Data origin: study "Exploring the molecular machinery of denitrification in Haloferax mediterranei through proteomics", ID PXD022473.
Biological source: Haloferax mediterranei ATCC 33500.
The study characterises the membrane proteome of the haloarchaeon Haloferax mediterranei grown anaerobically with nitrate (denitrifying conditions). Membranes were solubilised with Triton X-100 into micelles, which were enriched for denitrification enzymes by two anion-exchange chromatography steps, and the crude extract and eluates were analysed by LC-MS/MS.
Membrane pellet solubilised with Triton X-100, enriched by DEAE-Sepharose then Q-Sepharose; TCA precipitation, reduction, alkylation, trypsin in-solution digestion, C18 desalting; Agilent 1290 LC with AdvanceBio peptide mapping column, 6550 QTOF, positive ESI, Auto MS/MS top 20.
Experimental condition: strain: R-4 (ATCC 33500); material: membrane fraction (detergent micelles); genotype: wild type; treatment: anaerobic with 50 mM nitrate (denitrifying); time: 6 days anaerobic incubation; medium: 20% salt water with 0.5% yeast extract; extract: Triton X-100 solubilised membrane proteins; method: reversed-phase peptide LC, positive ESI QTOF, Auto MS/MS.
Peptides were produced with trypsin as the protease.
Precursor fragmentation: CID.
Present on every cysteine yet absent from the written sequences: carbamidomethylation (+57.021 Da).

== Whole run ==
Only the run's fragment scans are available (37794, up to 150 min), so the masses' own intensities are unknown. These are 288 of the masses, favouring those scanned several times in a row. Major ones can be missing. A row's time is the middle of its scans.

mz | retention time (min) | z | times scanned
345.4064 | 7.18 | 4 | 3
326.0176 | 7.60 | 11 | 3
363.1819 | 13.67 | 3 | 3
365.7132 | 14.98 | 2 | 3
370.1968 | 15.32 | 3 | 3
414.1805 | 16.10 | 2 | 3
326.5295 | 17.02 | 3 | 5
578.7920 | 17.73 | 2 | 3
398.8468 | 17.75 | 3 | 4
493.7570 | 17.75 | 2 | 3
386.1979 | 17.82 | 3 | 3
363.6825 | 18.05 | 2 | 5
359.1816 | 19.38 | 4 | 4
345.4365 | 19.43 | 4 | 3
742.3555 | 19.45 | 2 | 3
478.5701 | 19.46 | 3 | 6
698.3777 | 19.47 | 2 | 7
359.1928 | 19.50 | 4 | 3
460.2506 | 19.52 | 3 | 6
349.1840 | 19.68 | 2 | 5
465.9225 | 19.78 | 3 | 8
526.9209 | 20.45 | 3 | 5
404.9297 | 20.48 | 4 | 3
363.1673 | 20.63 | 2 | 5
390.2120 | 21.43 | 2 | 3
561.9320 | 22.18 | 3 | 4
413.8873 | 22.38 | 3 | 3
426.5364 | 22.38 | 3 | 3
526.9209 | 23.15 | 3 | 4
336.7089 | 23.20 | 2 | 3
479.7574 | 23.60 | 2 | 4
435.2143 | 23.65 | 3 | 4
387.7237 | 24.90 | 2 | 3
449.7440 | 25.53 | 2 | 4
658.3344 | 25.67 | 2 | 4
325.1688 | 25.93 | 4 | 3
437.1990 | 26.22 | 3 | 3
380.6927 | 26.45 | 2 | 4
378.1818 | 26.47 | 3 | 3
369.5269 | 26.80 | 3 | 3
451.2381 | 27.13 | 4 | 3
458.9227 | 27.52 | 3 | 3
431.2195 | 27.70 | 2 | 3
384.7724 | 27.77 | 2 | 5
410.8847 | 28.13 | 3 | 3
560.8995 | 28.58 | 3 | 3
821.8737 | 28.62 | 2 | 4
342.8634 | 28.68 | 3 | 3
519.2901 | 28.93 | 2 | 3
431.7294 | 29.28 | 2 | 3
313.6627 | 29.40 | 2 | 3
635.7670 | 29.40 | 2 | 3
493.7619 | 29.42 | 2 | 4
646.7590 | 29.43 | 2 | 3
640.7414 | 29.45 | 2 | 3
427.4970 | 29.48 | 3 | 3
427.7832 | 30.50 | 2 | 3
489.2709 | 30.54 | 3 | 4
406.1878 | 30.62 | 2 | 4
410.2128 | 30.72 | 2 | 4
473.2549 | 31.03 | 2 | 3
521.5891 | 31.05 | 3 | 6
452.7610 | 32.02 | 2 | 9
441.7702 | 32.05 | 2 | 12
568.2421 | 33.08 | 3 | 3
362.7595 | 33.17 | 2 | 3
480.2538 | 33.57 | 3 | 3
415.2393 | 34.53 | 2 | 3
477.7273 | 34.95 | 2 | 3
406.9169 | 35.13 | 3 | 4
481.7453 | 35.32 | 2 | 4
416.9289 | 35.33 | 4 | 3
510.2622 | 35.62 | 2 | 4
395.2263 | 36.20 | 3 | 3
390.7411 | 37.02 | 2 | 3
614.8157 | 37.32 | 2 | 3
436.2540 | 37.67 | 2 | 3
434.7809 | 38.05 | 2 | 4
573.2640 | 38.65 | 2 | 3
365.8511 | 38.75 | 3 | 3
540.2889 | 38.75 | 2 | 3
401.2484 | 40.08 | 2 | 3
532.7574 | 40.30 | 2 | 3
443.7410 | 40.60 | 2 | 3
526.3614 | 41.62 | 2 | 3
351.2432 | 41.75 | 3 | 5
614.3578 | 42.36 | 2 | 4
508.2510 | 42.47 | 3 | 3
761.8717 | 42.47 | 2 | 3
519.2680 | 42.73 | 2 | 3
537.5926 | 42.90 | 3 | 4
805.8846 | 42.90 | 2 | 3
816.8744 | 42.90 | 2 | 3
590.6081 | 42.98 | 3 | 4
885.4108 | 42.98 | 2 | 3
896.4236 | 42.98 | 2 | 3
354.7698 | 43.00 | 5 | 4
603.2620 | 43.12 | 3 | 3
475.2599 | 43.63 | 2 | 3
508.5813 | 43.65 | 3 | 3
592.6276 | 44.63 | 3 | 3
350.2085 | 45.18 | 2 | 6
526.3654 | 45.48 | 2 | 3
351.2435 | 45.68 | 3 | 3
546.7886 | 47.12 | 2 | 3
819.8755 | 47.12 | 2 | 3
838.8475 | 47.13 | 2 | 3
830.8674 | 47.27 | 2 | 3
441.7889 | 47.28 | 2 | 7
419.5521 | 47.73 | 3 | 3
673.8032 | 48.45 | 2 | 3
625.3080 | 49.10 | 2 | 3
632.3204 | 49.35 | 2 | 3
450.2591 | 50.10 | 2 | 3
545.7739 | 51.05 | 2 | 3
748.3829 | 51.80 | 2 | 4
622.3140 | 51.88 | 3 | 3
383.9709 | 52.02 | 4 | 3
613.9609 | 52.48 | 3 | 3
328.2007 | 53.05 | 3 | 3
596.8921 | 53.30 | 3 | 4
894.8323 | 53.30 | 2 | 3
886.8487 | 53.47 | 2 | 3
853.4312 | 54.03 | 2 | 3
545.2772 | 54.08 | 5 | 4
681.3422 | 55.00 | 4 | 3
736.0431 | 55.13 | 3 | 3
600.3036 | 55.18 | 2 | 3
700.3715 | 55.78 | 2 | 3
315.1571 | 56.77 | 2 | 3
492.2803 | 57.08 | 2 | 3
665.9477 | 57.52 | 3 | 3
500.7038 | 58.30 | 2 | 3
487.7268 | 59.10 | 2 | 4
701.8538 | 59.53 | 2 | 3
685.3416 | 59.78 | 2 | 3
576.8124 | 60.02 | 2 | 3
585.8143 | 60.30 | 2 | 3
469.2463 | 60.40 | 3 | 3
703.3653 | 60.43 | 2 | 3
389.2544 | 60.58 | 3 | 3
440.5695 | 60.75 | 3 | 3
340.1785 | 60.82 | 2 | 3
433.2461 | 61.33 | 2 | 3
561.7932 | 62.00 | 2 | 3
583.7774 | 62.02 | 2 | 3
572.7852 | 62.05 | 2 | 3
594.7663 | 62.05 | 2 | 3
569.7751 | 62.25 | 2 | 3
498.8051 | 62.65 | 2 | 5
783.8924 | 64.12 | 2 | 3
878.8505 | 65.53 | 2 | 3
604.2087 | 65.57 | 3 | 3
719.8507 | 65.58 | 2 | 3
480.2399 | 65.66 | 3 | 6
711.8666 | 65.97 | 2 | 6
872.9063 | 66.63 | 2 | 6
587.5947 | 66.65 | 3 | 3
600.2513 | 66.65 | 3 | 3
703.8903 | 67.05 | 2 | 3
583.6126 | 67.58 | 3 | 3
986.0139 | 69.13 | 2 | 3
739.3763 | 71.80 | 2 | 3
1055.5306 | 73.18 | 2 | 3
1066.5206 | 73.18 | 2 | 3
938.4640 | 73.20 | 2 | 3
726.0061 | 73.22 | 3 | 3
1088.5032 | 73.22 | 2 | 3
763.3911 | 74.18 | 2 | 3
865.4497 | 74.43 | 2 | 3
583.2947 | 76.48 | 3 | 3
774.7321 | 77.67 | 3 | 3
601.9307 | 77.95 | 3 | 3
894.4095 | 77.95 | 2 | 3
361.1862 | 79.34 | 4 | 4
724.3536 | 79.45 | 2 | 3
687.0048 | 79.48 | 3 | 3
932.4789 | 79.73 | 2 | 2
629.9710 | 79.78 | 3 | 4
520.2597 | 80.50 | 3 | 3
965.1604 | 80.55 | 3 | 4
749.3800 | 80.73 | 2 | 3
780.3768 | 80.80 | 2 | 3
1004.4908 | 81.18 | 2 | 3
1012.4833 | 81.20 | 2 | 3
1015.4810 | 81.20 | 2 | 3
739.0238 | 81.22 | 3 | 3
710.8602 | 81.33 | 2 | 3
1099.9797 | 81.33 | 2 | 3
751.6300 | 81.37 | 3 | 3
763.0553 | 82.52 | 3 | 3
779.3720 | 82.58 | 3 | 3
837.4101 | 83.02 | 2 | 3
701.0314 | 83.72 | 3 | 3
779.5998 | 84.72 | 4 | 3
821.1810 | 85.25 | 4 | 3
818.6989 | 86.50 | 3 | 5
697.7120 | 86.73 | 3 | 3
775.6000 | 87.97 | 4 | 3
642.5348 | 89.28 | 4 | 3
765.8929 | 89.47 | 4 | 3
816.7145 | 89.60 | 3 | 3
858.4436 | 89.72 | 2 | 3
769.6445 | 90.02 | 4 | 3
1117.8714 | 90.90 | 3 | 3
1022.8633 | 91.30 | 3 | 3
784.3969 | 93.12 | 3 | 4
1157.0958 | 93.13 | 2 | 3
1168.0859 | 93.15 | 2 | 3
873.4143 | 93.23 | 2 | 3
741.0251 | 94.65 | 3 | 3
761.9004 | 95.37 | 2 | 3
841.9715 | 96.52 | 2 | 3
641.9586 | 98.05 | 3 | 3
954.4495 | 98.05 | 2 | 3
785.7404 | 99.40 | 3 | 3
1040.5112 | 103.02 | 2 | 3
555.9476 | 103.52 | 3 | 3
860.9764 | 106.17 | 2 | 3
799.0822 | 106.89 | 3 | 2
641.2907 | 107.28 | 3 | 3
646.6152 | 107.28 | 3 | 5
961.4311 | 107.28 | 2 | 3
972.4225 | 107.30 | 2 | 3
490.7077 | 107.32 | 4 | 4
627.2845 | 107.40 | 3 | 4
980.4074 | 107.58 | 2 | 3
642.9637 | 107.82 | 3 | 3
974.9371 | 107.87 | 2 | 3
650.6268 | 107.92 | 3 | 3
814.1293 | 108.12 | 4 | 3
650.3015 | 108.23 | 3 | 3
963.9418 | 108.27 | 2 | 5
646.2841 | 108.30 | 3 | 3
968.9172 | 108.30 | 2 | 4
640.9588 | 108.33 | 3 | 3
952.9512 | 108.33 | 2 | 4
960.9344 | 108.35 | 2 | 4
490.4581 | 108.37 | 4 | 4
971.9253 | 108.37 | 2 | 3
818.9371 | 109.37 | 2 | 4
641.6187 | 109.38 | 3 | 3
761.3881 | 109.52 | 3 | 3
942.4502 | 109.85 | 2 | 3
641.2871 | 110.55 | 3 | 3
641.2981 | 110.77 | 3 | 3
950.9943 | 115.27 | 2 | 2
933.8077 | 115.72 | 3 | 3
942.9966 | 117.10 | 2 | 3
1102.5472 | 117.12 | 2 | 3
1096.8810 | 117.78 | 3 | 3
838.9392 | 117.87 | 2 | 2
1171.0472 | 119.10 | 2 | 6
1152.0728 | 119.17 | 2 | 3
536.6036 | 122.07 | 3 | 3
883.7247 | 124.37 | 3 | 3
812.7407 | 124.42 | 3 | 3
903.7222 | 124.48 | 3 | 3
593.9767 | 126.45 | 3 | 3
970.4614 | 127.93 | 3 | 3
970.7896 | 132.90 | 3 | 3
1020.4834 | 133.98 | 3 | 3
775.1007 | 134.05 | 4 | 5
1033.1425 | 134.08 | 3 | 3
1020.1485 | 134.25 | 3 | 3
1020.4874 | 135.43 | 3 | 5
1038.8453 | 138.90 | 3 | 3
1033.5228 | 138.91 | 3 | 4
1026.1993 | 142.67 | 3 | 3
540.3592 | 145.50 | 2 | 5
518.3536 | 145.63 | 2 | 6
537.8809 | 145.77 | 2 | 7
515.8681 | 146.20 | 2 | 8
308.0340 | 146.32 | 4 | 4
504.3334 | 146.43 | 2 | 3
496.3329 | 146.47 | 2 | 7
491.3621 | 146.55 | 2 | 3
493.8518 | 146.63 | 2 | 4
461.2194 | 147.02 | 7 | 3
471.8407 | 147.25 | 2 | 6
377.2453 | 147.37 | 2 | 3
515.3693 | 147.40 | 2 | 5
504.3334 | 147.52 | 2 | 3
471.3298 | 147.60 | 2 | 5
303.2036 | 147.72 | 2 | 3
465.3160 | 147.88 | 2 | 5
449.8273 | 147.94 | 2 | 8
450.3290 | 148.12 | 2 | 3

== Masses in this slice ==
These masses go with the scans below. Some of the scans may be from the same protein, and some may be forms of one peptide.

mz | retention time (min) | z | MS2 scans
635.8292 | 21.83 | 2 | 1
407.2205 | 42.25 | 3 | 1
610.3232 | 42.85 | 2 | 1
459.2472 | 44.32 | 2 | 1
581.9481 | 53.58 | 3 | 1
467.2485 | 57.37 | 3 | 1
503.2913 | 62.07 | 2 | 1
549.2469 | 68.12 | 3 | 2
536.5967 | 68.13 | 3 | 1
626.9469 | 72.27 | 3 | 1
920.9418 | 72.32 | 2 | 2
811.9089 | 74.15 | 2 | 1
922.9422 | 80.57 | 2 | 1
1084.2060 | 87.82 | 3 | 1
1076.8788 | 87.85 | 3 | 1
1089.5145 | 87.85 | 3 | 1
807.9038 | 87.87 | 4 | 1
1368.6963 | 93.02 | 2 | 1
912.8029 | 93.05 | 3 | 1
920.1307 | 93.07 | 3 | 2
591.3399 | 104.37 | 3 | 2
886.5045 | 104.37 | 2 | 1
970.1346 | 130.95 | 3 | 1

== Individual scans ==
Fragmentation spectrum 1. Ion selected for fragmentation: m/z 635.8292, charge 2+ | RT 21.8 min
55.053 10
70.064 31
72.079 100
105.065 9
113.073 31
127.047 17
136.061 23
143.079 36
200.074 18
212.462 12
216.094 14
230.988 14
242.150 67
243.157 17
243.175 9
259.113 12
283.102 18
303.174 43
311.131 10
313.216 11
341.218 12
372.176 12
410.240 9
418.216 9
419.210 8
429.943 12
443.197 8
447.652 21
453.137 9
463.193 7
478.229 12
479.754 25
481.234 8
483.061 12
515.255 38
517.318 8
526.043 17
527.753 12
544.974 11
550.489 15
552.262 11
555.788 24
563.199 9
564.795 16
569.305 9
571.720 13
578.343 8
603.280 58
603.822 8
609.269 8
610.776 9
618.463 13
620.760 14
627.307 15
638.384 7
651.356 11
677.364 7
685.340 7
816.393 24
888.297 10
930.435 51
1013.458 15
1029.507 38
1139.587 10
Best candidate: AAVVNNVANDQR (confidence 99%)
Protein: Mechanosensitive ion channel family protein (BM92_12150, M0IVM7)
Interpreted peaks: 303.174 (y2 +QR) | 603.280 (y5 +AND) | 816.393 (y7 +NV) | 930.435 (y8 +N) | 1029.507 (y9 +V) | 515.255 (y9²⁺) | 564.795 (y10²⁺ +V) | 143.079 (b2 +AA) | 242.150 (b3 +V) | 341.218 (b4 +V) | 569.305 (b6 +NN) | 555.788 (y10-H2O²⁺) | 651.356 (b7-NH3) | 627.307 (parent-NH3²⁺) | 72.079 (Imm-V)

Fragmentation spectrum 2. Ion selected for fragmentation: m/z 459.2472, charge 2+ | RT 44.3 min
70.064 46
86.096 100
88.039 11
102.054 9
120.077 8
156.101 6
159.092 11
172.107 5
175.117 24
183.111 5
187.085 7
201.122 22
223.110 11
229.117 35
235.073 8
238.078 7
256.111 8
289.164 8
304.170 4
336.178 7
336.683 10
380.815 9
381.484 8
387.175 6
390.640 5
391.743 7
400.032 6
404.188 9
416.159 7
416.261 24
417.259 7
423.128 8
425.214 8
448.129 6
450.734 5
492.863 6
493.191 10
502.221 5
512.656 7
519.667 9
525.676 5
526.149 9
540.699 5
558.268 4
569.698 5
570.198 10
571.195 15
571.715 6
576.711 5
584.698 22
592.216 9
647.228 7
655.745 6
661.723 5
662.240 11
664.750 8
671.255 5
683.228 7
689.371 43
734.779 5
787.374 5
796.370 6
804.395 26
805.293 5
Best candidate: IDSWLQR (confidence 85%)
Protein: Uncharacterized protein (HFX_2180, I3R6K9)
Interpreted peaks: 175.117 (y1 +R) | 416.261 (y3 +LQ) | 689.371 (y5 +SW) | 804.395 (y6 +D) | 229.117 (b2 +ID) | 502.221 (b4 +SW) | 336.178 (y5-H2O²⁺) | 336.683 (y5-NH3²⁺) | 787.374 (y6-NH3) | 201.122 (a2) | 450.734 (parent-NH3²⁺) | 86.096 (Imm-L/I) | 88.039 (Imm-D) | 159.092 (Imm-W)

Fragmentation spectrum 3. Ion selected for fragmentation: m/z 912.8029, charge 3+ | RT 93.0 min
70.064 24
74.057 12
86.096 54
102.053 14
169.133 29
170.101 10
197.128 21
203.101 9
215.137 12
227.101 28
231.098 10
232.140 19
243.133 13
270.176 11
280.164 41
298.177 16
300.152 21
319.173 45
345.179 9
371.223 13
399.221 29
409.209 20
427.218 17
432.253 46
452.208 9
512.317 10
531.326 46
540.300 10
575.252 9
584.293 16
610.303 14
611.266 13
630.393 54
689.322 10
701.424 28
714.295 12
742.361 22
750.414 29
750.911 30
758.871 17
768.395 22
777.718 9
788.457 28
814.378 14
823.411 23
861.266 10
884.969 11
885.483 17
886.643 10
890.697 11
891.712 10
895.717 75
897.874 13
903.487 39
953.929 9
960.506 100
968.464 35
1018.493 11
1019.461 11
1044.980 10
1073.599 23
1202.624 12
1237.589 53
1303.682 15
Best candidate: IEGVLDDPEPTAPVTELGDSAVVLSGR (confidence 99%)
Protein: Mechanosensitive ion channel family protein (BM92_12150, M0IVM7)
Interpreted peaks: 232.140 (y2 +GR) | 319.173 (y3 +S) | 432.253 (y4 +L) | 531.326 (y5 +V) | 630.393 (y6 +V) | 701.424 (y7 +A) | 788.457 (y8 +S) | 903.487 (y9 +D) | 960.506 (y10 +G) | 1073.599 (y11 +L) | 1202.624 (y12 +E) | 1303.682 (y13 +T) | 750.414 (y15²⁺ +PV) | 884.969 (y18²⁺ +PTA) | 243.133 (b2 +IE) | 300.152 (b3 +G) | 399.221 (b4 +V) | 512.317 (b5 +L) | 742.361 (b7 +DD) | 968.464 (b9 +PE) | 1237.589 (b12 +PTA) | 885.483 (y9-H2O) | 215.137 (a2) | 169.133 (internal PV-CO) | 197.128 (internal PV) | 203.101 (internal TE-CO) | 227.101 (internal PE) | 231.098 (internal TE) | 280.164 (internal PVT-H2O) | 298.177 (internal PVT) | 427.218 (internal PVTE) | 540.300 (internal PVTEL) | 70.064 (Imm-P) | 86.096 (Imm-L/I) | 102.053 (Imm-E) | 750.911 (y15²⁺+i)

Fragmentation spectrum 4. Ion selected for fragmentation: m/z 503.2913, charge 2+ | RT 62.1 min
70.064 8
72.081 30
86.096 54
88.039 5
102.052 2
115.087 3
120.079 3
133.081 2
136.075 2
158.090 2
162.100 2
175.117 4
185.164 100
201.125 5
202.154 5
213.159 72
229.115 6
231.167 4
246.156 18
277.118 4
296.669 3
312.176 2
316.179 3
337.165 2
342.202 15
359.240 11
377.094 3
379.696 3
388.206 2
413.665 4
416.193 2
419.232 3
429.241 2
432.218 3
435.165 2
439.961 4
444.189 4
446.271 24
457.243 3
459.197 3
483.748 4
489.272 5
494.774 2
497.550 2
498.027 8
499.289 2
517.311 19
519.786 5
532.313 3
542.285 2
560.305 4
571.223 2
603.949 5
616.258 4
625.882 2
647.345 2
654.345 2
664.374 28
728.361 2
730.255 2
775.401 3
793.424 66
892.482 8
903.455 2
Best candidate: LVEFASLAR (confidence 99%)
Protein: Uncharacterized protein (HFX_2180, I3R6K9)
Interpreted peaks: 175.117 (y1 +R) | 246.156 (y2 +A) | 359.240 (y3 +L) | 446.271 (y4 +S) | 517.311 (y5 +A) | 664.374 (y6 +F) | 793.424 (y7 +E) | 892.482 (y8 +V) | 213.159 (b2 +LV) | 342.202 (b3 +E) | 489.272 (b4 +F) | 560.305 (b5 +A) | 647.345 (b6 +S) | 158.090 (y1-NH3) | 429.241 (y4-NH3) | 499.289 (y5-H2O) | 775.401 (y7-H2O) | 388.206 (y7-H2O²⁺) | 185.164 (a2) | 532.313 (a5) | 494.774 (parent-NH3²⁺) | 201.125 (internal SL) | 277.118 (internal EF) | 419.232 (internal FASL) | 72.081 (Imm-V) | 86.096 (Imm-L/I) | 120.079 (Imm-F)

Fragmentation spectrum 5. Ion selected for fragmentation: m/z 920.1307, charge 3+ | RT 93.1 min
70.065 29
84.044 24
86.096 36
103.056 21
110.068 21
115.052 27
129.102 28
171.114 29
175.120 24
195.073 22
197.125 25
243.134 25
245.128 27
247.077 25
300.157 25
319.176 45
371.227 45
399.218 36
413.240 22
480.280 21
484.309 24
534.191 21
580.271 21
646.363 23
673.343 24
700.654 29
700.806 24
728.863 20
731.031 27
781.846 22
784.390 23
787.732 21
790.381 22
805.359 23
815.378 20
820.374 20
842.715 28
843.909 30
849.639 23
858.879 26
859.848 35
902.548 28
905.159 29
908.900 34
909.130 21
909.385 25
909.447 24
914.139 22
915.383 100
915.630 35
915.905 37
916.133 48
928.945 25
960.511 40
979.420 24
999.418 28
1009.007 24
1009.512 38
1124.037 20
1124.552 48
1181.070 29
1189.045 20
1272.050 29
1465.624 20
Best candidate: IEGVLDDPEPTAPVTELGDSAVVLSGR with a sodium ion in place of a proton (+21.982 Da); the site is not settled (confidence 40%)
Protein: Mechanosensitive ion channel family protein (BM92_12150, M0IVM7), if the peptide is right
Interpreted peaks: 175.120 (y1 +R) | 319.176 (y3 +SG) | 960.511 (y10) | 1009.007 (y20²⁺) | 1124.037 (y22²⁺ +DD) | 243.134 (b2 +IE) | 300.157 (b3 +G) | 399.218 (b4 +V) | 371.227 (a4) | 914.139 (parent-H2O³⁺) | 70.065 (Imm-P) | 84.044 (Imm-E-H2O) | 86.096 (Imm-L/I) | 1009.512 (y20²⁺+i)

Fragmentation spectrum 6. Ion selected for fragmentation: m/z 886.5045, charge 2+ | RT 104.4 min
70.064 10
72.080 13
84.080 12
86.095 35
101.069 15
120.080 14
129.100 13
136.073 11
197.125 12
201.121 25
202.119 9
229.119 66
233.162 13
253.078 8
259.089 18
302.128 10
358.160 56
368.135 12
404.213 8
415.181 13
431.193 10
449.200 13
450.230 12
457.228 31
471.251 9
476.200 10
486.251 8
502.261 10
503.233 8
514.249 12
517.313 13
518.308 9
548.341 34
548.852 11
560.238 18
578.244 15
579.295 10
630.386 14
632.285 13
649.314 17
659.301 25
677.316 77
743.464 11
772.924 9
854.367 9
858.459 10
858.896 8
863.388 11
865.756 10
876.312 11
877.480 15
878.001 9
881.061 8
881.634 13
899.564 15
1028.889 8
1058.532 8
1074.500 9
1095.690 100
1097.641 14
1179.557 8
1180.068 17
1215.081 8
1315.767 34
Best candidate: VEEVGYPVGVLLLATGR (confidence 99%)
Protein: Uncharacterized protein (HFX_2180, I3R6K9)
Interpreted peaks: 517.313 (y5) | 630.386 (y6 +L) | 743.464 (y7 +L) | 899.564 (y9 +GV) | 1095.690 (y11 +PV) | 548.341 (y11²⁺) | 1315.767 (y13 +GY) | 229.119 (b2 +VE) | 358.160 (b3 +E) | 457.228 (b4 +V) | 514.249 (b5 +G) | 677.316 (b6 +Y) | 659.301 (b6-H2O) | 201.121 (a2) | 486.251 (a5) | 649.314 (a6) | 877.480 (parent-H2O²⁺) | 878.001 (parent-NH3²⁺) | 259.089 (internal EE) | 415.181 (internal EEVG) | 449.200 (internal EVGY) | 70.064 (Imm-P) | 72.080 (Imm-V) | 86.095 (Imm-L/I) | 136.073 (Imm-Y)

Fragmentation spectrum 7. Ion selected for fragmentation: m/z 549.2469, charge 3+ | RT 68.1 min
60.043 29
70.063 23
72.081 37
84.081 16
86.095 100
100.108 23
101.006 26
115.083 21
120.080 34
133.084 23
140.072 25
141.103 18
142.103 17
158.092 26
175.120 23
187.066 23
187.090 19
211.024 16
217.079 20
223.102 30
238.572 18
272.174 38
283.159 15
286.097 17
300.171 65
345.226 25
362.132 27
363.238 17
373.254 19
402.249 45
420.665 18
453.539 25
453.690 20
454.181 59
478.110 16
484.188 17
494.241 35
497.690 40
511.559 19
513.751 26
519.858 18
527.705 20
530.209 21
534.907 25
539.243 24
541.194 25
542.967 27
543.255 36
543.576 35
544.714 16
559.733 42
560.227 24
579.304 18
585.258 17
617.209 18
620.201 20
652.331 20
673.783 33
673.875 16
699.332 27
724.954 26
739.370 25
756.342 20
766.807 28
Best candidate: LWIDPDESSYGAVR and a calcium ion in place of two protons (+37.947 Da), position not fixed by the fragments (confidence 90%)
Protein: Mechanosensitive ion channel family protein (BM92_12150, M0IVM7)
Interpreted peaks: 175.120 (y1 +R) | 345.226 (y3 +AV) | 402.249 (y4 +G) | 283.159 (y5²⁺ +Y) | 652.331 (y6 +S) | 739.370 (y7 +S) | 453.690 (y8²⁺ +E(ca)) | 559.733 (y10²⁺ +PD) | 673.783 (y12²⁺ +ID) | 766.807 (y13²⁺ +W) | 300.171 (b2 +LW) | 158.092 (y1-NH3) | 272.174 (a2) | 543.576 (parent-NH3³⁺) | 70.063 (Imm-P) | 72.081 (Imm-V) | 86.095 (Imm-L/I)

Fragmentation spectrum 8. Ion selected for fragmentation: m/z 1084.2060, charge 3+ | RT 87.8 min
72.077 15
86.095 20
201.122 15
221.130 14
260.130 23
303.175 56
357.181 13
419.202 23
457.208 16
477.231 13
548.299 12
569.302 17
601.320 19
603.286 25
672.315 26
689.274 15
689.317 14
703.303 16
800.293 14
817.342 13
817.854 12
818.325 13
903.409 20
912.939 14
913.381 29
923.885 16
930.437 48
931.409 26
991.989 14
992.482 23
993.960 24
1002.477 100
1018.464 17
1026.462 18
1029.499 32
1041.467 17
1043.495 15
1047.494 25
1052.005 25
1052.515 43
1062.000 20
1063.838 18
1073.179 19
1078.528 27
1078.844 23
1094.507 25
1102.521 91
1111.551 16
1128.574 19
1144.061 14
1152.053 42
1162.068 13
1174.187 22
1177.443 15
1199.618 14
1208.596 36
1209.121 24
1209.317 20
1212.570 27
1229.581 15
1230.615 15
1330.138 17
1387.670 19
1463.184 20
Best candidate: LDTFDNELVTVPNSDLANAAVVNNVANDQR with a sodium ion in place of a proton (+21.982 Da); the site is not settled (confidence 40%)
Protein: Mechanosensitive ion channel family protein (BM92_12150, M0IVM7), if the peptide is right
Interpreted peaks: 303.175 (y2 +QR) | 603.286 (y5 +AND) | 930.437 (y8 +NNV) | 1029.499 (y9 +V) | 1128.574 (y10 +V) | 1199.618 (y11 +A) | 1002.477 (y19²⁺) | 1052.005 (y20²⁺ +V) | 1102.521 (y21²⁺ +T) | 1152.053 (y22²⁺ +V) | 1208.596 (y23²⁺ +L) | 1330.138 (y25²⁺ +NE) | 1387.670 (y26²⁺ +D) | 477.231 (b4) | 1047.494 (b9) | 457.208 (y8-NH3²⁺) | 1111.551 (y10-NH3) | 993.960 (y19-NH3²⁺) | 1043.495 (y20-NH3²⁺) | 689.274 (b6-NH3) | 817.342 (b7-H2O) | 818.325 (b7-NH3) | 931.409 (b8-NH3) | 1229.581 (b11-H2O) | 201.122 (a2) | 1078.528 (parent-NH3³⁺) | 86.095 (Imm-L/I) | 1052.515 (y20²⁺+i)

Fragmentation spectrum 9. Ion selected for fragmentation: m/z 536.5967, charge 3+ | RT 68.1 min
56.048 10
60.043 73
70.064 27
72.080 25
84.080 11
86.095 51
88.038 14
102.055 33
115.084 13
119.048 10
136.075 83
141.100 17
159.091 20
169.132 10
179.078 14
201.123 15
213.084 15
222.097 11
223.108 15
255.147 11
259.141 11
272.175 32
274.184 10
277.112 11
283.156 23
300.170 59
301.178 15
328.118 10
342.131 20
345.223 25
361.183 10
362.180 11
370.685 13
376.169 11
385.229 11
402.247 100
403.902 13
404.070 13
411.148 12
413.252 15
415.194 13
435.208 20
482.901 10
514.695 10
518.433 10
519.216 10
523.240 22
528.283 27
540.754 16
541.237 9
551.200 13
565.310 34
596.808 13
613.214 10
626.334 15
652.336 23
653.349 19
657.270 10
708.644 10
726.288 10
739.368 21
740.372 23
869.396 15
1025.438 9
Against scan 7, this peptide measures about 37.95 Da lighter. Recurring here: that scan's b2, y3, y4, y5²⁺, y6 and y7. Shifted by that mass, divided by the ion's charge: scan 7's y10²⁺ to 540.754.
Best candidate: LWIDPDESSYGAVR (confidence 99%)
Protein: Mechanosensitive ion channel family protein (BM92_12150, M0IVM7)
Interpreted peaks: 274.184 (y2 +VR) | 345.223 (y3 +A) | 402.247 (y4 +G) | 565.310 (y5 +Y) | 283.156 (y5²⁺) | 652.336 (y6 +S) | 739.368 (y7 +S) | 540.754 (y10²⁺ +PDE) | 300.170 (b2 +LW) | 413.252 (b3 +I) | 528.283 (b4 +D) | 740.372 (b6 +PD) | 869.396 (b7 +E) | 361.183 (y7-H2O²⁺) | 1025.438 (b9-H2O) | 272.175 (a2) | 213.084 (internal DP) | 415.194 (internal WID) | 60.043 (Imm-S) | 70.064 (Imm-P) | 72.080 (Imm-V) | 86.095 (Imm-L/I) | 88.038 (Imm-D) | 102.055 (Imm-E) | 136.075 (Imm-Y) | 159.091 (Imm-W)

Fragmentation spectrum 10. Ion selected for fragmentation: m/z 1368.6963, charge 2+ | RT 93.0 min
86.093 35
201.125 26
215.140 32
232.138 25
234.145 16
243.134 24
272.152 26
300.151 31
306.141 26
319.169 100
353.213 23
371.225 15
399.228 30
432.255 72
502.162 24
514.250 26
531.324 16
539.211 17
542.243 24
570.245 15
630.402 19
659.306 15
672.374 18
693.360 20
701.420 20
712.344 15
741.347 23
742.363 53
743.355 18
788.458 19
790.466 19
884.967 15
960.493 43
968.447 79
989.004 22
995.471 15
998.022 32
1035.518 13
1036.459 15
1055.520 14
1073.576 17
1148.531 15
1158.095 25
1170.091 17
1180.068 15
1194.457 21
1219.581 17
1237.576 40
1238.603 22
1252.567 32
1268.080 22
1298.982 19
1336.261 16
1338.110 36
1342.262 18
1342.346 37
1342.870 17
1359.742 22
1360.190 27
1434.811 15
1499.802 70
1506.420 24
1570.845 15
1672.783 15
The same neutral mass as scan 3, at another charge and at about the same time. The peaks in common include that scan's y4, y5, y6, y7, y8, y10, y11 and y18²⁺.
Best candidate: IEGVLDDPEPTAPVTELGDSAVVLSGR (confidence 99%)
Protein: Mechanosensitive ion channel family protein (BM92_12150, M0IVM7)
Interpreted peaks: 232.138 (y2 +GR) | 319.169 (y3 +S) | 432.255 (y4 +L) | 531.324 (y5 +V) | 630.402 (y6 +V) | 701.420 (y7 +A) | 788.458 (y8 +S) | 960.493 (y10 +GD) | 1073.576 (y11 +L) | 1499.802 (y15) | 1570.845 (y16 +A) | 884.967 (y18²⁺ +PT) | 998.022 (y20²⁺ +PE) | 1055.520 (y21²⁺ +D) | 243.134 (b2 +IE) | 300.151 (b3 +G) | 399.228 (b4 +V) | 742.363 (b7 +LDD) | 968.447 (b9 +PE) | 1237.576 (b12 +PTA) | 693.360 (y14-NH3²⁺) | 989.004 (y20-H2O²⁺) | 1238.603 (y25-H2O²⁺) | 1148.531 (b11-H2O) | 1219.581 (b12-H2O) | 215.140 (a2) | 371.225 (a4) | 1360.190 (parent-NH3²⁺) | 86.093 (Imm-L/I)

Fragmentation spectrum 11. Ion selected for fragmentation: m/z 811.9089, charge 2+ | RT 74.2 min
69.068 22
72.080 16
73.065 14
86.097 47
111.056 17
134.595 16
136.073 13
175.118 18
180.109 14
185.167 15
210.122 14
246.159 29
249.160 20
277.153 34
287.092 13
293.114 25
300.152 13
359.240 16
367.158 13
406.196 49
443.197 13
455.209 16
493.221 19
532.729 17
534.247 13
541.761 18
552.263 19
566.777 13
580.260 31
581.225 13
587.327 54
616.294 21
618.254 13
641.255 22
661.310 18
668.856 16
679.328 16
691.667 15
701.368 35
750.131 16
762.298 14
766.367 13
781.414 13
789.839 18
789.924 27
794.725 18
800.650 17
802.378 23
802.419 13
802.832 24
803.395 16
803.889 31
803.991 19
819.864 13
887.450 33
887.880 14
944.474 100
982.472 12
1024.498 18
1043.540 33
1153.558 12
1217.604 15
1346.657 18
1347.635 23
Best candidate: LYESSVGWNPMLAR (confidence 99%)
Protein: Uncharacterized protein (HFX_2180, I3R6K9)
Interpreted peaks: 175.118 (y1 +R) | 246.159 (y2 +A) | 359.240 (y3 +L) | 587.327 (y5 +PM) | 701.368 (y6 +N) | 887.450 (y7 +W) | 944.474 (y8 +G) | 1043.540 (y9 +V) | 1217.604 (y11 +SS) | 1346.657 (y12 +E) | 277.153 (b2 +LY) | 406.196 (b3 +E) | 493.221 (b4 +S) | 580.260 (b5 +S) | 679.328 (b6 +V) | 661.310 (b6-H2O) | 249.160 (a2) | 552.263 (a5) | 803.395 (parent-NH3²⁺) | 293.114 (internal YE) | 72.080 (Imm-V) | 86.097 (Imm-L/I) | 136.073 (Imm-Y)

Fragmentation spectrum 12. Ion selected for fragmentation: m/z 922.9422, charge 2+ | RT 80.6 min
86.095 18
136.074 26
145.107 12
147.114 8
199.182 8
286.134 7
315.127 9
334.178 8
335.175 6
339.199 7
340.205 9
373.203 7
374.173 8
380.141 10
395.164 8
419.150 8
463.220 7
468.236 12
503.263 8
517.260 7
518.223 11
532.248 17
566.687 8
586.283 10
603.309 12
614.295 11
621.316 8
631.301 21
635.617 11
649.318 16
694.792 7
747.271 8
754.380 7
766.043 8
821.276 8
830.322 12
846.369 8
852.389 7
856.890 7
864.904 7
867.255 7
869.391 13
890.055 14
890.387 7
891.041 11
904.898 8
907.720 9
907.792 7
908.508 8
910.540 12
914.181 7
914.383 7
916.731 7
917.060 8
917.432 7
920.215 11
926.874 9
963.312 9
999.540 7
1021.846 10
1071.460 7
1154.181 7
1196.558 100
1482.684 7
Best candidate: LGYESVPMVDDLYSTR (confidence 90%)
Protein: Uncharacterized protein (HFX_2180, I3R6K9)
Interpreted peaks: 754.380 (y6) | 869.391 (y7 +D) | 1196.558 (y10 +PMV) | 334.178 (b3 +LGY) | 463.220 (b4 +E) | 649.318 (b6 +SV) | 1482.684 (b13) | 852.389 (y7-NH3) | 532.248 (b5-H2O) | 631.301 (b6-H2O) | 86.095 (Imm-L/I) | 136.074 (Imm-Y)

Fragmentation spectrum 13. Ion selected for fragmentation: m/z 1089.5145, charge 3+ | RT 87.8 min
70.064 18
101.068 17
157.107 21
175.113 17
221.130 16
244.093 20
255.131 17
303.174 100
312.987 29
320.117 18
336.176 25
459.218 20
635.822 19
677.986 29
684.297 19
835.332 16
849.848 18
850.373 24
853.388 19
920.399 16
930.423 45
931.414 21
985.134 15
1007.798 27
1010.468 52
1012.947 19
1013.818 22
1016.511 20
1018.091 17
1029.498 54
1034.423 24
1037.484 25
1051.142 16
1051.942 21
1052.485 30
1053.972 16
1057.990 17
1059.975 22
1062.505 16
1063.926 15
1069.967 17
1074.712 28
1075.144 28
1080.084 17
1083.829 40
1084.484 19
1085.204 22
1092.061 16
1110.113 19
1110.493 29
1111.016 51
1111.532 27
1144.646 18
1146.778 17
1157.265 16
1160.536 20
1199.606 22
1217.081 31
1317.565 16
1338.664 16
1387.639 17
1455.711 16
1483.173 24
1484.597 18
Best candidate: LDTFDNELVTVPNSDLANAAVVNNVANDQR plus a calcium ion in place of two protons (+37.947 Da), site not determined (confidence 40%)
Protein: Mechanosensitive ion channel family protein (BM92_12150, M0IVM7), if the peptide is right
Interpreted peaks: 303.174 (y2 +QR) | 930.423 (y8) | 1029.498 (y9 +V) | 1199.606 (y11 +AV) | 635.822 (y12²⁺ +A) | 1455.711 (y14 +AN) | 1010.468 (y19²⁺) | 1059.975 (y20²⁺ +V) | 1110.493 (y21²⁺ +T) | 835.332 (b7) | 157.107 (y1-H2O) | 1111.532 (y10-NH3) | 459.218 (b4-H2O) | 931.414 (b8-NH3) | 1083.829 (parent-NH3³⁺) | 70.064 (Imm-P)

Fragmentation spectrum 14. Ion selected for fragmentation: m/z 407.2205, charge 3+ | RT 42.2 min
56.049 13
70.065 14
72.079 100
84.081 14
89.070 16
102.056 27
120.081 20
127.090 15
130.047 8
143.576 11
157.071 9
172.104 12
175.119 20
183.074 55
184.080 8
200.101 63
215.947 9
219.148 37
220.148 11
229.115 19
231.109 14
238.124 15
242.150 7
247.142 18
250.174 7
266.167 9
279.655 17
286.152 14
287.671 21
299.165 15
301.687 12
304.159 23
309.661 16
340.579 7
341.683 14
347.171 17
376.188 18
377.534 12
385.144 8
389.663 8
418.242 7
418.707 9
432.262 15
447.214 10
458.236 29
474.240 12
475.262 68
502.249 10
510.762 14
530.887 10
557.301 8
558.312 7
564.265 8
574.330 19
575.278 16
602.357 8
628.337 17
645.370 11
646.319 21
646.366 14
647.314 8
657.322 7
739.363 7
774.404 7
Best candidate: AQFVEAVK(carb)ER (confidence 90%)
Protein: Mechanosensitive ion channel family protein (BM92_12150, M0IVM7)
Interpreted peaks: 175.119 (y1 +R) | 304.159 (y2 +E) | 475.262 (y3 +K(carb)) | 574.330 (y4 +V) | 287.671 (y4²⁺) | 645.370 (y5 +A) | 774.404 (y6 +E) | 200.101 (b2 +AQ) | 347.171 (b3 +F) | 575.278 (b5 +VE) | 646.319 (b6 +A) | 286.152 (y2-H2O) | 458.236 (y3-NH3) | 557.301 (y4-NH3) | 628.337 (y5-NH3) | 183.074 (b2-NH3) | 219.148 (internal FV-CO) | 247.142 (internal FV) | 376.188 (internal FVE) | 72.079 (Imm-V) | 102.056 (Imm-E) | 120.081 (Imm-F)

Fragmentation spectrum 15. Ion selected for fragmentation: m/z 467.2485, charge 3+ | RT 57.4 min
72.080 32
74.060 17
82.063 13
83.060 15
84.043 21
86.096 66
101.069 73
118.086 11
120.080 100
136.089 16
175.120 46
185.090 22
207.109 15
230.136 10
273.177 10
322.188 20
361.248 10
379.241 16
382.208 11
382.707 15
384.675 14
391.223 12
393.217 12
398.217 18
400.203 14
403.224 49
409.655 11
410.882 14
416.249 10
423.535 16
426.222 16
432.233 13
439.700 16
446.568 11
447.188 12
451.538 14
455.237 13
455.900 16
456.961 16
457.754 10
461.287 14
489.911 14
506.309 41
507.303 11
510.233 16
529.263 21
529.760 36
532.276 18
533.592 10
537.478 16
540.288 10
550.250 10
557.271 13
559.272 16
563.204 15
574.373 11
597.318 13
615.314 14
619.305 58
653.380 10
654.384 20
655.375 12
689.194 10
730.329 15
Best candidate: AIHALFQSELDR (confidence 99%)
Protein: Uncharacterized protein (HFX_2889, I3R8J9)
Interpreted peaks: 175.120 (y1 +R) | 532.276 (y4 +ELD) | 619.305 (y5 +S) | 322.188 (b3 +AIH) | 506.309 (b5 +AL) | 653.380 (b6 +F) | 391.223 (b7²⁺ +Q) | 730.329 (y6-NH3) | 382.707 (b7-NH3²⁺) | 426.222 (b8-NH3²⁺) | 86.096 (Imm-L/I) | 120.080 (Imm-F)

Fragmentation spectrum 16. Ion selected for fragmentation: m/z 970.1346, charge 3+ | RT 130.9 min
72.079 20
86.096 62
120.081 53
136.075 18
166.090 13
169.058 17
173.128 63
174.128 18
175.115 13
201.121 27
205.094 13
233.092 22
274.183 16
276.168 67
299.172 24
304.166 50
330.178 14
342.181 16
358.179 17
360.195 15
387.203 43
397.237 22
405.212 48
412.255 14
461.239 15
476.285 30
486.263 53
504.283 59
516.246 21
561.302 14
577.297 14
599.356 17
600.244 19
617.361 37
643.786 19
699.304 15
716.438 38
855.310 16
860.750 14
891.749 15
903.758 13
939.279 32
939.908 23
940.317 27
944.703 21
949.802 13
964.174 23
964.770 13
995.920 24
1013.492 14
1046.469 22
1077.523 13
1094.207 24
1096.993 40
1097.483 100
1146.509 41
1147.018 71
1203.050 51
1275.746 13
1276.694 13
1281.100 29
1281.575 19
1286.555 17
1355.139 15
Best candidate: SLFGVLVTTLFEDAEPGHDSTDSVDTR (confidence 90%)
Protein: Uncharacterized protein (HFX_2180, I3R6K9)
Interpreted peaks: 276.168 (y2 +TR) | 577.297 (y5 +SVD) | 1286.555 (y12) | 643.786 (y12²⁺) | 995.920 (y18²⁺) | 1046.469 (y19²⁺ +T) | 1096.993 (y20²⁺ +T) | 1146.509 (y21²⁺ +V) | 1203.050 (y22²⁺ +L) | 1281.100 (y24²⁺ +GV) | 201.121 (b2 +SL) | 405.212 (b4 +FG) | 504.283 (b5 +V) | 617.361 (b6 +L) | 716.438 (b7 +V) | 699.304 (y13-H2O²⁺) | 330.178 (b3-H2O) | 387.203 (b4-H2O) | 486.263 (b5-H2O) | 599.356 (b6-H2O) | 173.128 (a2) | 476.285 (a5) | 304.166 (internal FGV) | 72.079 (Imm-V) | 86.096 (Imm-L/I) | 120.081 (Imm-F) | 1147.018 (y21²⁺+i)

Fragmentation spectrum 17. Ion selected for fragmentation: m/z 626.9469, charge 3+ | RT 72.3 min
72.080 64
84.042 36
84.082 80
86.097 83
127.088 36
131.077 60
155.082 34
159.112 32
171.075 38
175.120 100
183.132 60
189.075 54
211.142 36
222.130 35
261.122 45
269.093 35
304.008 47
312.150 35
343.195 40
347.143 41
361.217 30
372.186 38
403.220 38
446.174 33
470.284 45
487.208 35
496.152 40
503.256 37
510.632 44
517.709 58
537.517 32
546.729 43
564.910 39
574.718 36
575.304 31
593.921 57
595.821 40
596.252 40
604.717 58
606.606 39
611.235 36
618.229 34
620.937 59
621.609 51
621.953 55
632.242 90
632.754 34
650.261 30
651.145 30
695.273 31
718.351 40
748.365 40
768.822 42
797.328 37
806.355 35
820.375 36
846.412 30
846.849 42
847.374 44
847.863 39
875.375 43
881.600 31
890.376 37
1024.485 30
Best candidate: VSVGFGIGYDDDIEQAR + a calcium ion in place of two protons (+37.947 Da) (site open) (confidence 90%)
Protein: Mechanosensitive ion channel family protein (BM92_12150, M0IVM7)
Interpreted peaks: 175.120 (y1 +R) | 503.256 (y4 +EQA) | 846.412 (y7 +DDI) | 695.273 (y12²⁺) | 768.822 (y13²⁺ +F) | 797.328 (y14²⁺ +G) | 846.849 (y15²⁺ +V) | 564.910 (y15³⁺) | 890.376 (y16²⁺ +S) | 593.921 (y16³⁺) | 343.195 (b4) | 159.112 (a2) | 620.937 (parent-H2O³⁺) | 72.080 (Imm-V) | 86.097 (Imm-L/I)

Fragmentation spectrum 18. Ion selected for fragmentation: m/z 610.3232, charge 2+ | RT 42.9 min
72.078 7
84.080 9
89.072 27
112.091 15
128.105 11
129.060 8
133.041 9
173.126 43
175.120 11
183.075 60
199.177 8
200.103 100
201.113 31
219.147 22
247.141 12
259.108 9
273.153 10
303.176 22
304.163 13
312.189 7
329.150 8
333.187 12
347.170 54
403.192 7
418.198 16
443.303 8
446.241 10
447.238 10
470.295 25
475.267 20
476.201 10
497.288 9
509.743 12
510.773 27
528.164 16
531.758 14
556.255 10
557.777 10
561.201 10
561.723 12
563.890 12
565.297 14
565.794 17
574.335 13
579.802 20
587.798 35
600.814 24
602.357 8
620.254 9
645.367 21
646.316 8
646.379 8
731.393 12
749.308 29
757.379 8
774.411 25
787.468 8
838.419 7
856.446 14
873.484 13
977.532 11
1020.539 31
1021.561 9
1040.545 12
Same neutral mass as scan 14, in a different charge state. Recurring here: that scan's b3, b6, y1, y2, y3, y4, y5 and y6.
Best candidate: AQFVEAVK(carb)ER (confidence 90%)
Protein: Mechanosensitive ion channel family protein (BM92_12150, M0IVM7)
Interpreted peaks: 175.120 (y1 +R) | 304.163 (y2 +E) | 475.267 (y3 +K(carb)) | 574.335 (y4 +V) | 645.367 (y5 +A) | 774.411 (y6 +E) | 873.484 (y7 +V) | 1020.539 (y8 +F) | 510.773 (y8²⁺) | 200.103 (b2 +AQ) | 347.170 (b3 +F) | 446.241 (b4 +V) | 646.316 (b6 +EA) | 757.379 (y6-NH3) | 856.446 (y7-NH3) | 565.794 (y9-H2O²⁺) | 183.075 (b2-NH3) | 72.078 (Imm-V)

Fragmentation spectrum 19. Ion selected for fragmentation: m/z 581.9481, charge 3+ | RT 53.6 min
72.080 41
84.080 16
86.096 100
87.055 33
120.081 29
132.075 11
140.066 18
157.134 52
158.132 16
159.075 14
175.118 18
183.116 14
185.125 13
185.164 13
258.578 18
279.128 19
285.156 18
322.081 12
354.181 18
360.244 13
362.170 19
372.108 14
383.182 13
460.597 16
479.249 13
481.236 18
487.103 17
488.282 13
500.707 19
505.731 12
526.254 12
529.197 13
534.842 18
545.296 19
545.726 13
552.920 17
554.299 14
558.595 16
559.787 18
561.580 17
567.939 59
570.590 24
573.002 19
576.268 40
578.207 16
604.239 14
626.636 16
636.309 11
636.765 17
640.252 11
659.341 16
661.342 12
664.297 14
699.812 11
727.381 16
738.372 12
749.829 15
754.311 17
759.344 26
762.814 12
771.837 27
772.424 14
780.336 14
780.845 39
Best candidate: none found

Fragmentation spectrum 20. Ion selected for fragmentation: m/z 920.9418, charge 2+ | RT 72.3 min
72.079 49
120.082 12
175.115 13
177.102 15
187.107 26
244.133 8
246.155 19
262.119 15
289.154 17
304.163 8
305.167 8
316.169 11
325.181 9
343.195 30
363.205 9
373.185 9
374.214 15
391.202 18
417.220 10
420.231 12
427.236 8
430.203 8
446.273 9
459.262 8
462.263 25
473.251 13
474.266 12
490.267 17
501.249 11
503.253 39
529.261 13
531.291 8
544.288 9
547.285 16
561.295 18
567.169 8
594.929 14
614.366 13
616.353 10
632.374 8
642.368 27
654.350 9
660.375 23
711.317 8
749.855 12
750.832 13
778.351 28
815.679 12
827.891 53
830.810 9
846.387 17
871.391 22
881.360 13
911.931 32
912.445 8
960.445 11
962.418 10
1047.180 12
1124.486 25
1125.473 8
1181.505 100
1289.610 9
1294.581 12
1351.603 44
Compared with scan 17, the neutral mass is about 37.95 Da lighter. The peaks in common include scan 17's b4 and y4. Shifted by that mass, divided by the ion's charge: that scan's y13²⁺ to 749.855, y14²⁺ to 778.351, y15²⁺ to 827.891, y16²⁺ to 871.391.
Best candidate: VSVGFGIGYDDDIEQAR (confidence 99%)
Protein: Mechanosensitive ion channel family protein (BM92_12150, M0IVM7)
Interpreted peaks: 246.155 (y2 +AR) | 374.214 (y3 +Q) | 503.253 (y4 +E) | 616.353 (y5 +I) | 846.387 (y7 +DD) | 1124.486 (y9 +YD) | 1181.505 (y10 +G) | 1294.581 (y11 +I) | 1351.603 (y12 +G) | 749.855 (y13²⁺ +F) | 778.351 (y14²⁺ +G) | 827.891 (y15²⁺ +V) | 871.391 (y16²⁺ +S) | 187.107 (b2 +VS) | 343.195 (b4 +VG) | 490.267 (b5 +F) | 547.285 (b6 +G) | 660.375 (b7 +I) | 325.181 (b4-H2O) | 642.368 (b7-H2O) | 632.374 (a7) | 911.931 (parent-H2O²⁺) | 262.119 (internal GFG) | 304.163 (internal VGF) | 72.079 (Imm-V) | 120.082 (Imm-F)

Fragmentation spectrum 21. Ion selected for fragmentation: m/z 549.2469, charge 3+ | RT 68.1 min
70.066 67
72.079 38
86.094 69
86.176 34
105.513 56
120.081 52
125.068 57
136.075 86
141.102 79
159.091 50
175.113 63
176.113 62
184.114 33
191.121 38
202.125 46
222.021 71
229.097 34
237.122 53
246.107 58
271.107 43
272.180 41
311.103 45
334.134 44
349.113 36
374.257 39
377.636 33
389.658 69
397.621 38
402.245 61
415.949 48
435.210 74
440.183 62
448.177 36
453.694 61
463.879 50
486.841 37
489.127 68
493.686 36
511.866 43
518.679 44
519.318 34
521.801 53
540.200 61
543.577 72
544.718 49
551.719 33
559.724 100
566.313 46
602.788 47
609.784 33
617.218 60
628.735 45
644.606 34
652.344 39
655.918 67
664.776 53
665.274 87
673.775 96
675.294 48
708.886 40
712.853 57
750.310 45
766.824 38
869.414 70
Best candidate: no reliable match

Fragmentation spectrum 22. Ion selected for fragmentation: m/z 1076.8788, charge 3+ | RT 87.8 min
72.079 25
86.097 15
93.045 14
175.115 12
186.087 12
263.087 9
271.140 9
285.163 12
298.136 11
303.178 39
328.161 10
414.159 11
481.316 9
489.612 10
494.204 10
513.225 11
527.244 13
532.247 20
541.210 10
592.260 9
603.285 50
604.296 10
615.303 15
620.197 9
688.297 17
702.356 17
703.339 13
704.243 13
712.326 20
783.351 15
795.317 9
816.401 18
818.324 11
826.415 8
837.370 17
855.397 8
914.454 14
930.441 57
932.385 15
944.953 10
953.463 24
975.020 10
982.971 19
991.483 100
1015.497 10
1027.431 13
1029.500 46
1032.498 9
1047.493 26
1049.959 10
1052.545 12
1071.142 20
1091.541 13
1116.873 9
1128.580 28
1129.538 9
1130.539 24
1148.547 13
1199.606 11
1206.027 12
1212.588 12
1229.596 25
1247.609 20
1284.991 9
Compared with scan 1, this peptide measures about 1957.97 Da heavier. The peaks in common include scan 1's y2, y5, y7, y8 and y9.
Best candidate: LDTFDNELVTVPNSDLANAAVVNNVANDQR (confidence 90%)
Protein: Mechanosensitive ion channel family protein (BM92_12150, M0IVM7)
Interpreted peaks: 303.178 (y2 +QR) | 532.247 (y4 +ND) | 603.285 (y5 +A) | 702.356 (y6 +V) | 816.401 (y7 +N) | 930.441 (y8 +N) | 1029.500 (y9 +V) | 1128.580 (y10 +V) | 1199.606 (y11 +A) | 991.483 (y19²⁺) | 1091.541 (y21²⁺ +TV) | 592.260 (b5) | 1047.493 (b9) | 1148.547 (b10 +T) | 1247.609 (b11 +V) | 982.971 (y19-NH3²⁺) | 1032.498 (y20-NH3²⁺) | 688.297 (b6-H2O) | 818.324 (b7-NH3) | 1130.539 (b10-H2O) | 1229.596 (b11-H2O) | 186.087 (internal AN) | 328.161 (internal VNN) | 414.159 (internal PNSD) | 527.244 (internal PNSDL) | 72.079 (Imm-V) | 86.097 (Imm-L/I)

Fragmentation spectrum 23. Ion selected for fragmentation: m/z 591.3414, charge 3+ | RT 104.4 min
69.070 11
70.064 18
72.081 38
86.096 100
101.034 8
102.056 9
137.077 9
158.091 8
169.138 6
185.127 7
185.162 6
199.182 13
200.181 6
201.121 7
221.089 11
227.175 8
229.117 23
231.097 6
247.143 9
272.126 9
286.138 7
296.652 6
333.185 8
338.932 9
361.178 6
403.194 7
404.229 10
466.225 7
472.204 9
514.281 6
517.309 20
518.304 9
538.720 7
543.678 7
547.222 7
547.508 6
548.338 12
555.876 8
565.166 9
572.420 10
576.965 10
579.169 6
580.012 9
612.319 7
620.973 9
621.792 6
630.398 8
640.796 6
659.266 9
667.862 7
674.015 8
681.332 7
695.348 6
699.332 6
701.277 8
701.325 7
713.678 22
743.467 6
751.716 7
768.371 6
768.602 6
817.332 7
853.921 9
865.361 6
The same neutral mass as scan 6, at another charge and at about the same time. The peaks in common include scan 6's b2, y5, y6, y7 and y11²⁺.
Best candidate: VEEVGYPVGVLLLATGR (confidence 90%)
Protein: Uncharacterized protein (HFX_2180, I3R6K9)
Interpreted peaks: 333.185 (y3 +TGR) | 404.229 (y4 +A) | 517.309 (y5 +L) | 630.398 (y6 +L) | 743.467 (y7 +L) | 548.338 (y11²⁺) | 229.117 (b2 +VE) | 158.091 (y1-NH3) | 201.121 (a2) | 286.138 (internal EVG) | 70.064 (Imm-P) | 72.081 (Imm-V) | 86.096 (Imm-L/I)

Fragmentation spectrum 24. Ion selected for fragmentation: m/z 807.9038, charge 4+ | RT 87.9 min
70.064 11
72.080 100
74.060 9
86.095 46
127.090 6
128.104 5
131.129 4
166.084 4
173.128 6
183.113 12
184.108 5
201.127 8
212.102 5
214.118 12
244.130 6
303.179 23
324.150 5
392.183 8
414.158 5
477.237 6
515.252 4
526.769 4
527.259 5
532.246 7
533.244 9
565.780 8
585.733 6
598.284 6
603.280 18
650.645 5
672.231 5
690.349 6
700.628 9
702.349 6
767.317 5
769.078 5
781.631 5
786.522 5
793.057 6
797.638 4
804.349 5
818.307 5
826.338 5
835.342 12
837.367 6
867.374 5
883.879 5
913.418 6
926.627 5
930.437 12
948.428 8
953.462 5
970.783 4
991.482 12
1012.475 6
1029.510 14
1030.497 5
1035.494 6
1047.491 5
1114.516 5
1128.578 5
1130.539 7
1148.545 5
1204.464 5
The same neutral mass as scan 22, at another charge and at about the same time. Shared peaks include that scan's y2, y4, y5, y6, y8, y9, y10 and y19²⁺.
Best candidate: LDTFDNELVTVPNSDLANAAVVNNVANDQR (confidence 90%)
Protein: Mechanosensitive ion channel family protein (BM92_12150, M0IVM7)
Interpreted peaks: 303.179 (y2 +QR) | 532.246 (y4 +ND) | 603.280 (y5 +A) | 702.349 (y6 +V) | 930.437 (y8 +NN) | 1029.510 (y9 +V) | 515.252 (y9²⁺) | 1128.578 (y10 +V) | 991.482 (y19²⁺) | 477.237 (b4) | 835.342 (b7 +DNE) | 948.428 (b8 +L) | 1047.491 (b9 +V) | 1148.545 (b10 +T) | 913.418 (y8-NH3) | 1012.475 (y9-NH3) | 818.307 (b7-NH3) | 1130.539 (b10-H2O) | 184.108 (internal PN-CO) | 212.102 (internal PN) | 214.118 (internal VN) | 414.158 (internal PNSD) | 598.284 (internal PNSDLA) | 70.064 (Imm-P) | 72.080 (Imm-V) | 74.060 (Imm-T) | 86.095 (Imm-L/I)

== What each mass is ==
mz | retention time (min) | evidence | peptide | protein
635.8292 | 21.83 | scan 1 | AAVVNNVANDQR | Mechanosensitive ion channel family protein (M0IVM7)
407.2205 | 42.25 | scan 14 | AQFVEAVK(carb)ER | Mechanosensitive ion channel family protein (M0IVM7)
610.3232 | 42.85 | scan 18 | AQFVEAVK(carb)ER | Mechanosensitive ion channel family protein (M0IVM7)
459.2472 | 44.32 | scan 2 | IDSWLQR | Uncharacterized protein (I3R6K9)
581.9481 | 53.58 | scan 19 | not assigned | -
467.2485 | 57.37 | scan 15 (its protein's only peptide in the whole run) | AIHALFQSELDR | Uncharacterized protein (I3R8J9) (rests on one peptide)
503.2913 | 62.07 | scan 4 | LVEFASLAR | Uncharacterized protein (I3R6K9)
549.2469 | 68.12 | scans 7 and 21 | LWIDPDESSYGAVR with a calcium ion in place of two protons (+37.947 Da) (unlocalised) | Mechanosensitive ion channel family protein (M0IVM7)
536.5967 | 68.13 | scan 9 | LWIDPDESSYGAVR | Mechanosensitive ion channel family protein (M0IVM7)
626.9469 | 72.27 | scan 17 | VSVGFGIGYDDDIEQAR with a calcium ion in place of two protons (+37.947 Da) (unlocalised) | Mechanosensitive ion channel family protein (M0IVM7)
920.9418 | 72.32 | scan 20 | VSVGFGIGYDDDIEQAR | Mechanosensitive ion channel family protein (M0IVM7)
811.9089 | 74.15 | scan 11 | LYESSVGWNPMLAR | Uncharacterized protein (I3R6K9)
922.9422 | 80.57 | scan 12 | LGYESVPMVDDLYSTR | Uncharacterized protein (I3R6K9)
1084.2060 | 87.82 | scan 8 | LDTFDNELVTVPNSDLANAAVVNNVANDQR with a sodium ion in place of a proton (+21.982 Da); the site is not settled (only a guess) | Mechanosensitive ion channel family protein (M0IVM7), if the peptide is right
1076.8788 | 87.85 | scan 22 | LDTFDNELVTVPNSDLANAAVVNNVANDQR | Mechanosensitive ion channel family protein (M0IVM7)
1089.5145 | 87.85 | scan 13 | LDTFDNELVTVPNSDLANAAVVNNVANDQR plus a calcium ion in place of two protons (+37.947 Da), site not determined (only a guess) | Mechanosensitive ion channel family protein (M0IVM7), if the peptide is right
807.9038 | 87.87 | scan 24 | LDTFDNELVTVPNSDLANAAVVNNVANDQR | Mechanosensitive ion channel family protein (M0IVM7)
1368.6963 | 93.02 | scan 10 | IEGVLDDPEPTAPVTELGDSAVVLSGR | Mechanosensitive ion channel family protein (M0IVM7)
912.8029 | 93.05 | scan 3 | IEGVLDDPEPTAPVTELGDSAVVLSGR | Mechanosensitive ion channel family protein (M0IVM7)
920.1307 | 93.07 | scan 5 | IEGVLDDPEPTAPVTELGDSAVVLSGR + a sodium ion in place of a proton (+21.982 Da) (site open) (only a guess) | Mechanosensitive ion channel family protein (M0IVM7), if the peptide is right
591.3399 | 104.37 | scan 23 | VEEVGYPVGVLLLATGR | Uncharacterized protein (I3R6K9)
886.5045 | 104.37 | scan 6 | VEEVGYPVGVLLLATGR | Uncharacterized protein (I3R6K9)
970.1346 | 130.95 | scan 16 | SLFGVLVTTLFEDAEPGHDSTDSVDTR | Uncharacterized protein (I3R6K9)

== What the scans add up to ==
- Scans 1, 3, 7, 9, 10, 14, 17, 18, 20, 22 and 24: 6 peptides of Mechanosensitive ion channel family protein (BM92_12150, M0IVM7). These scans cover residues 153-182, 184-200 and 210-260 of its 293 residues. Scans 5, 8 and 13 may belong here too.
- Scans 2, 4, 6, 11, 12, 16 and 23: 6 peptides of Uncharacterized protein (HFX_2180, I3R6K9). These scans cover residues 221-253, 274-287, 356-371 and 429-455 of its 455 residues.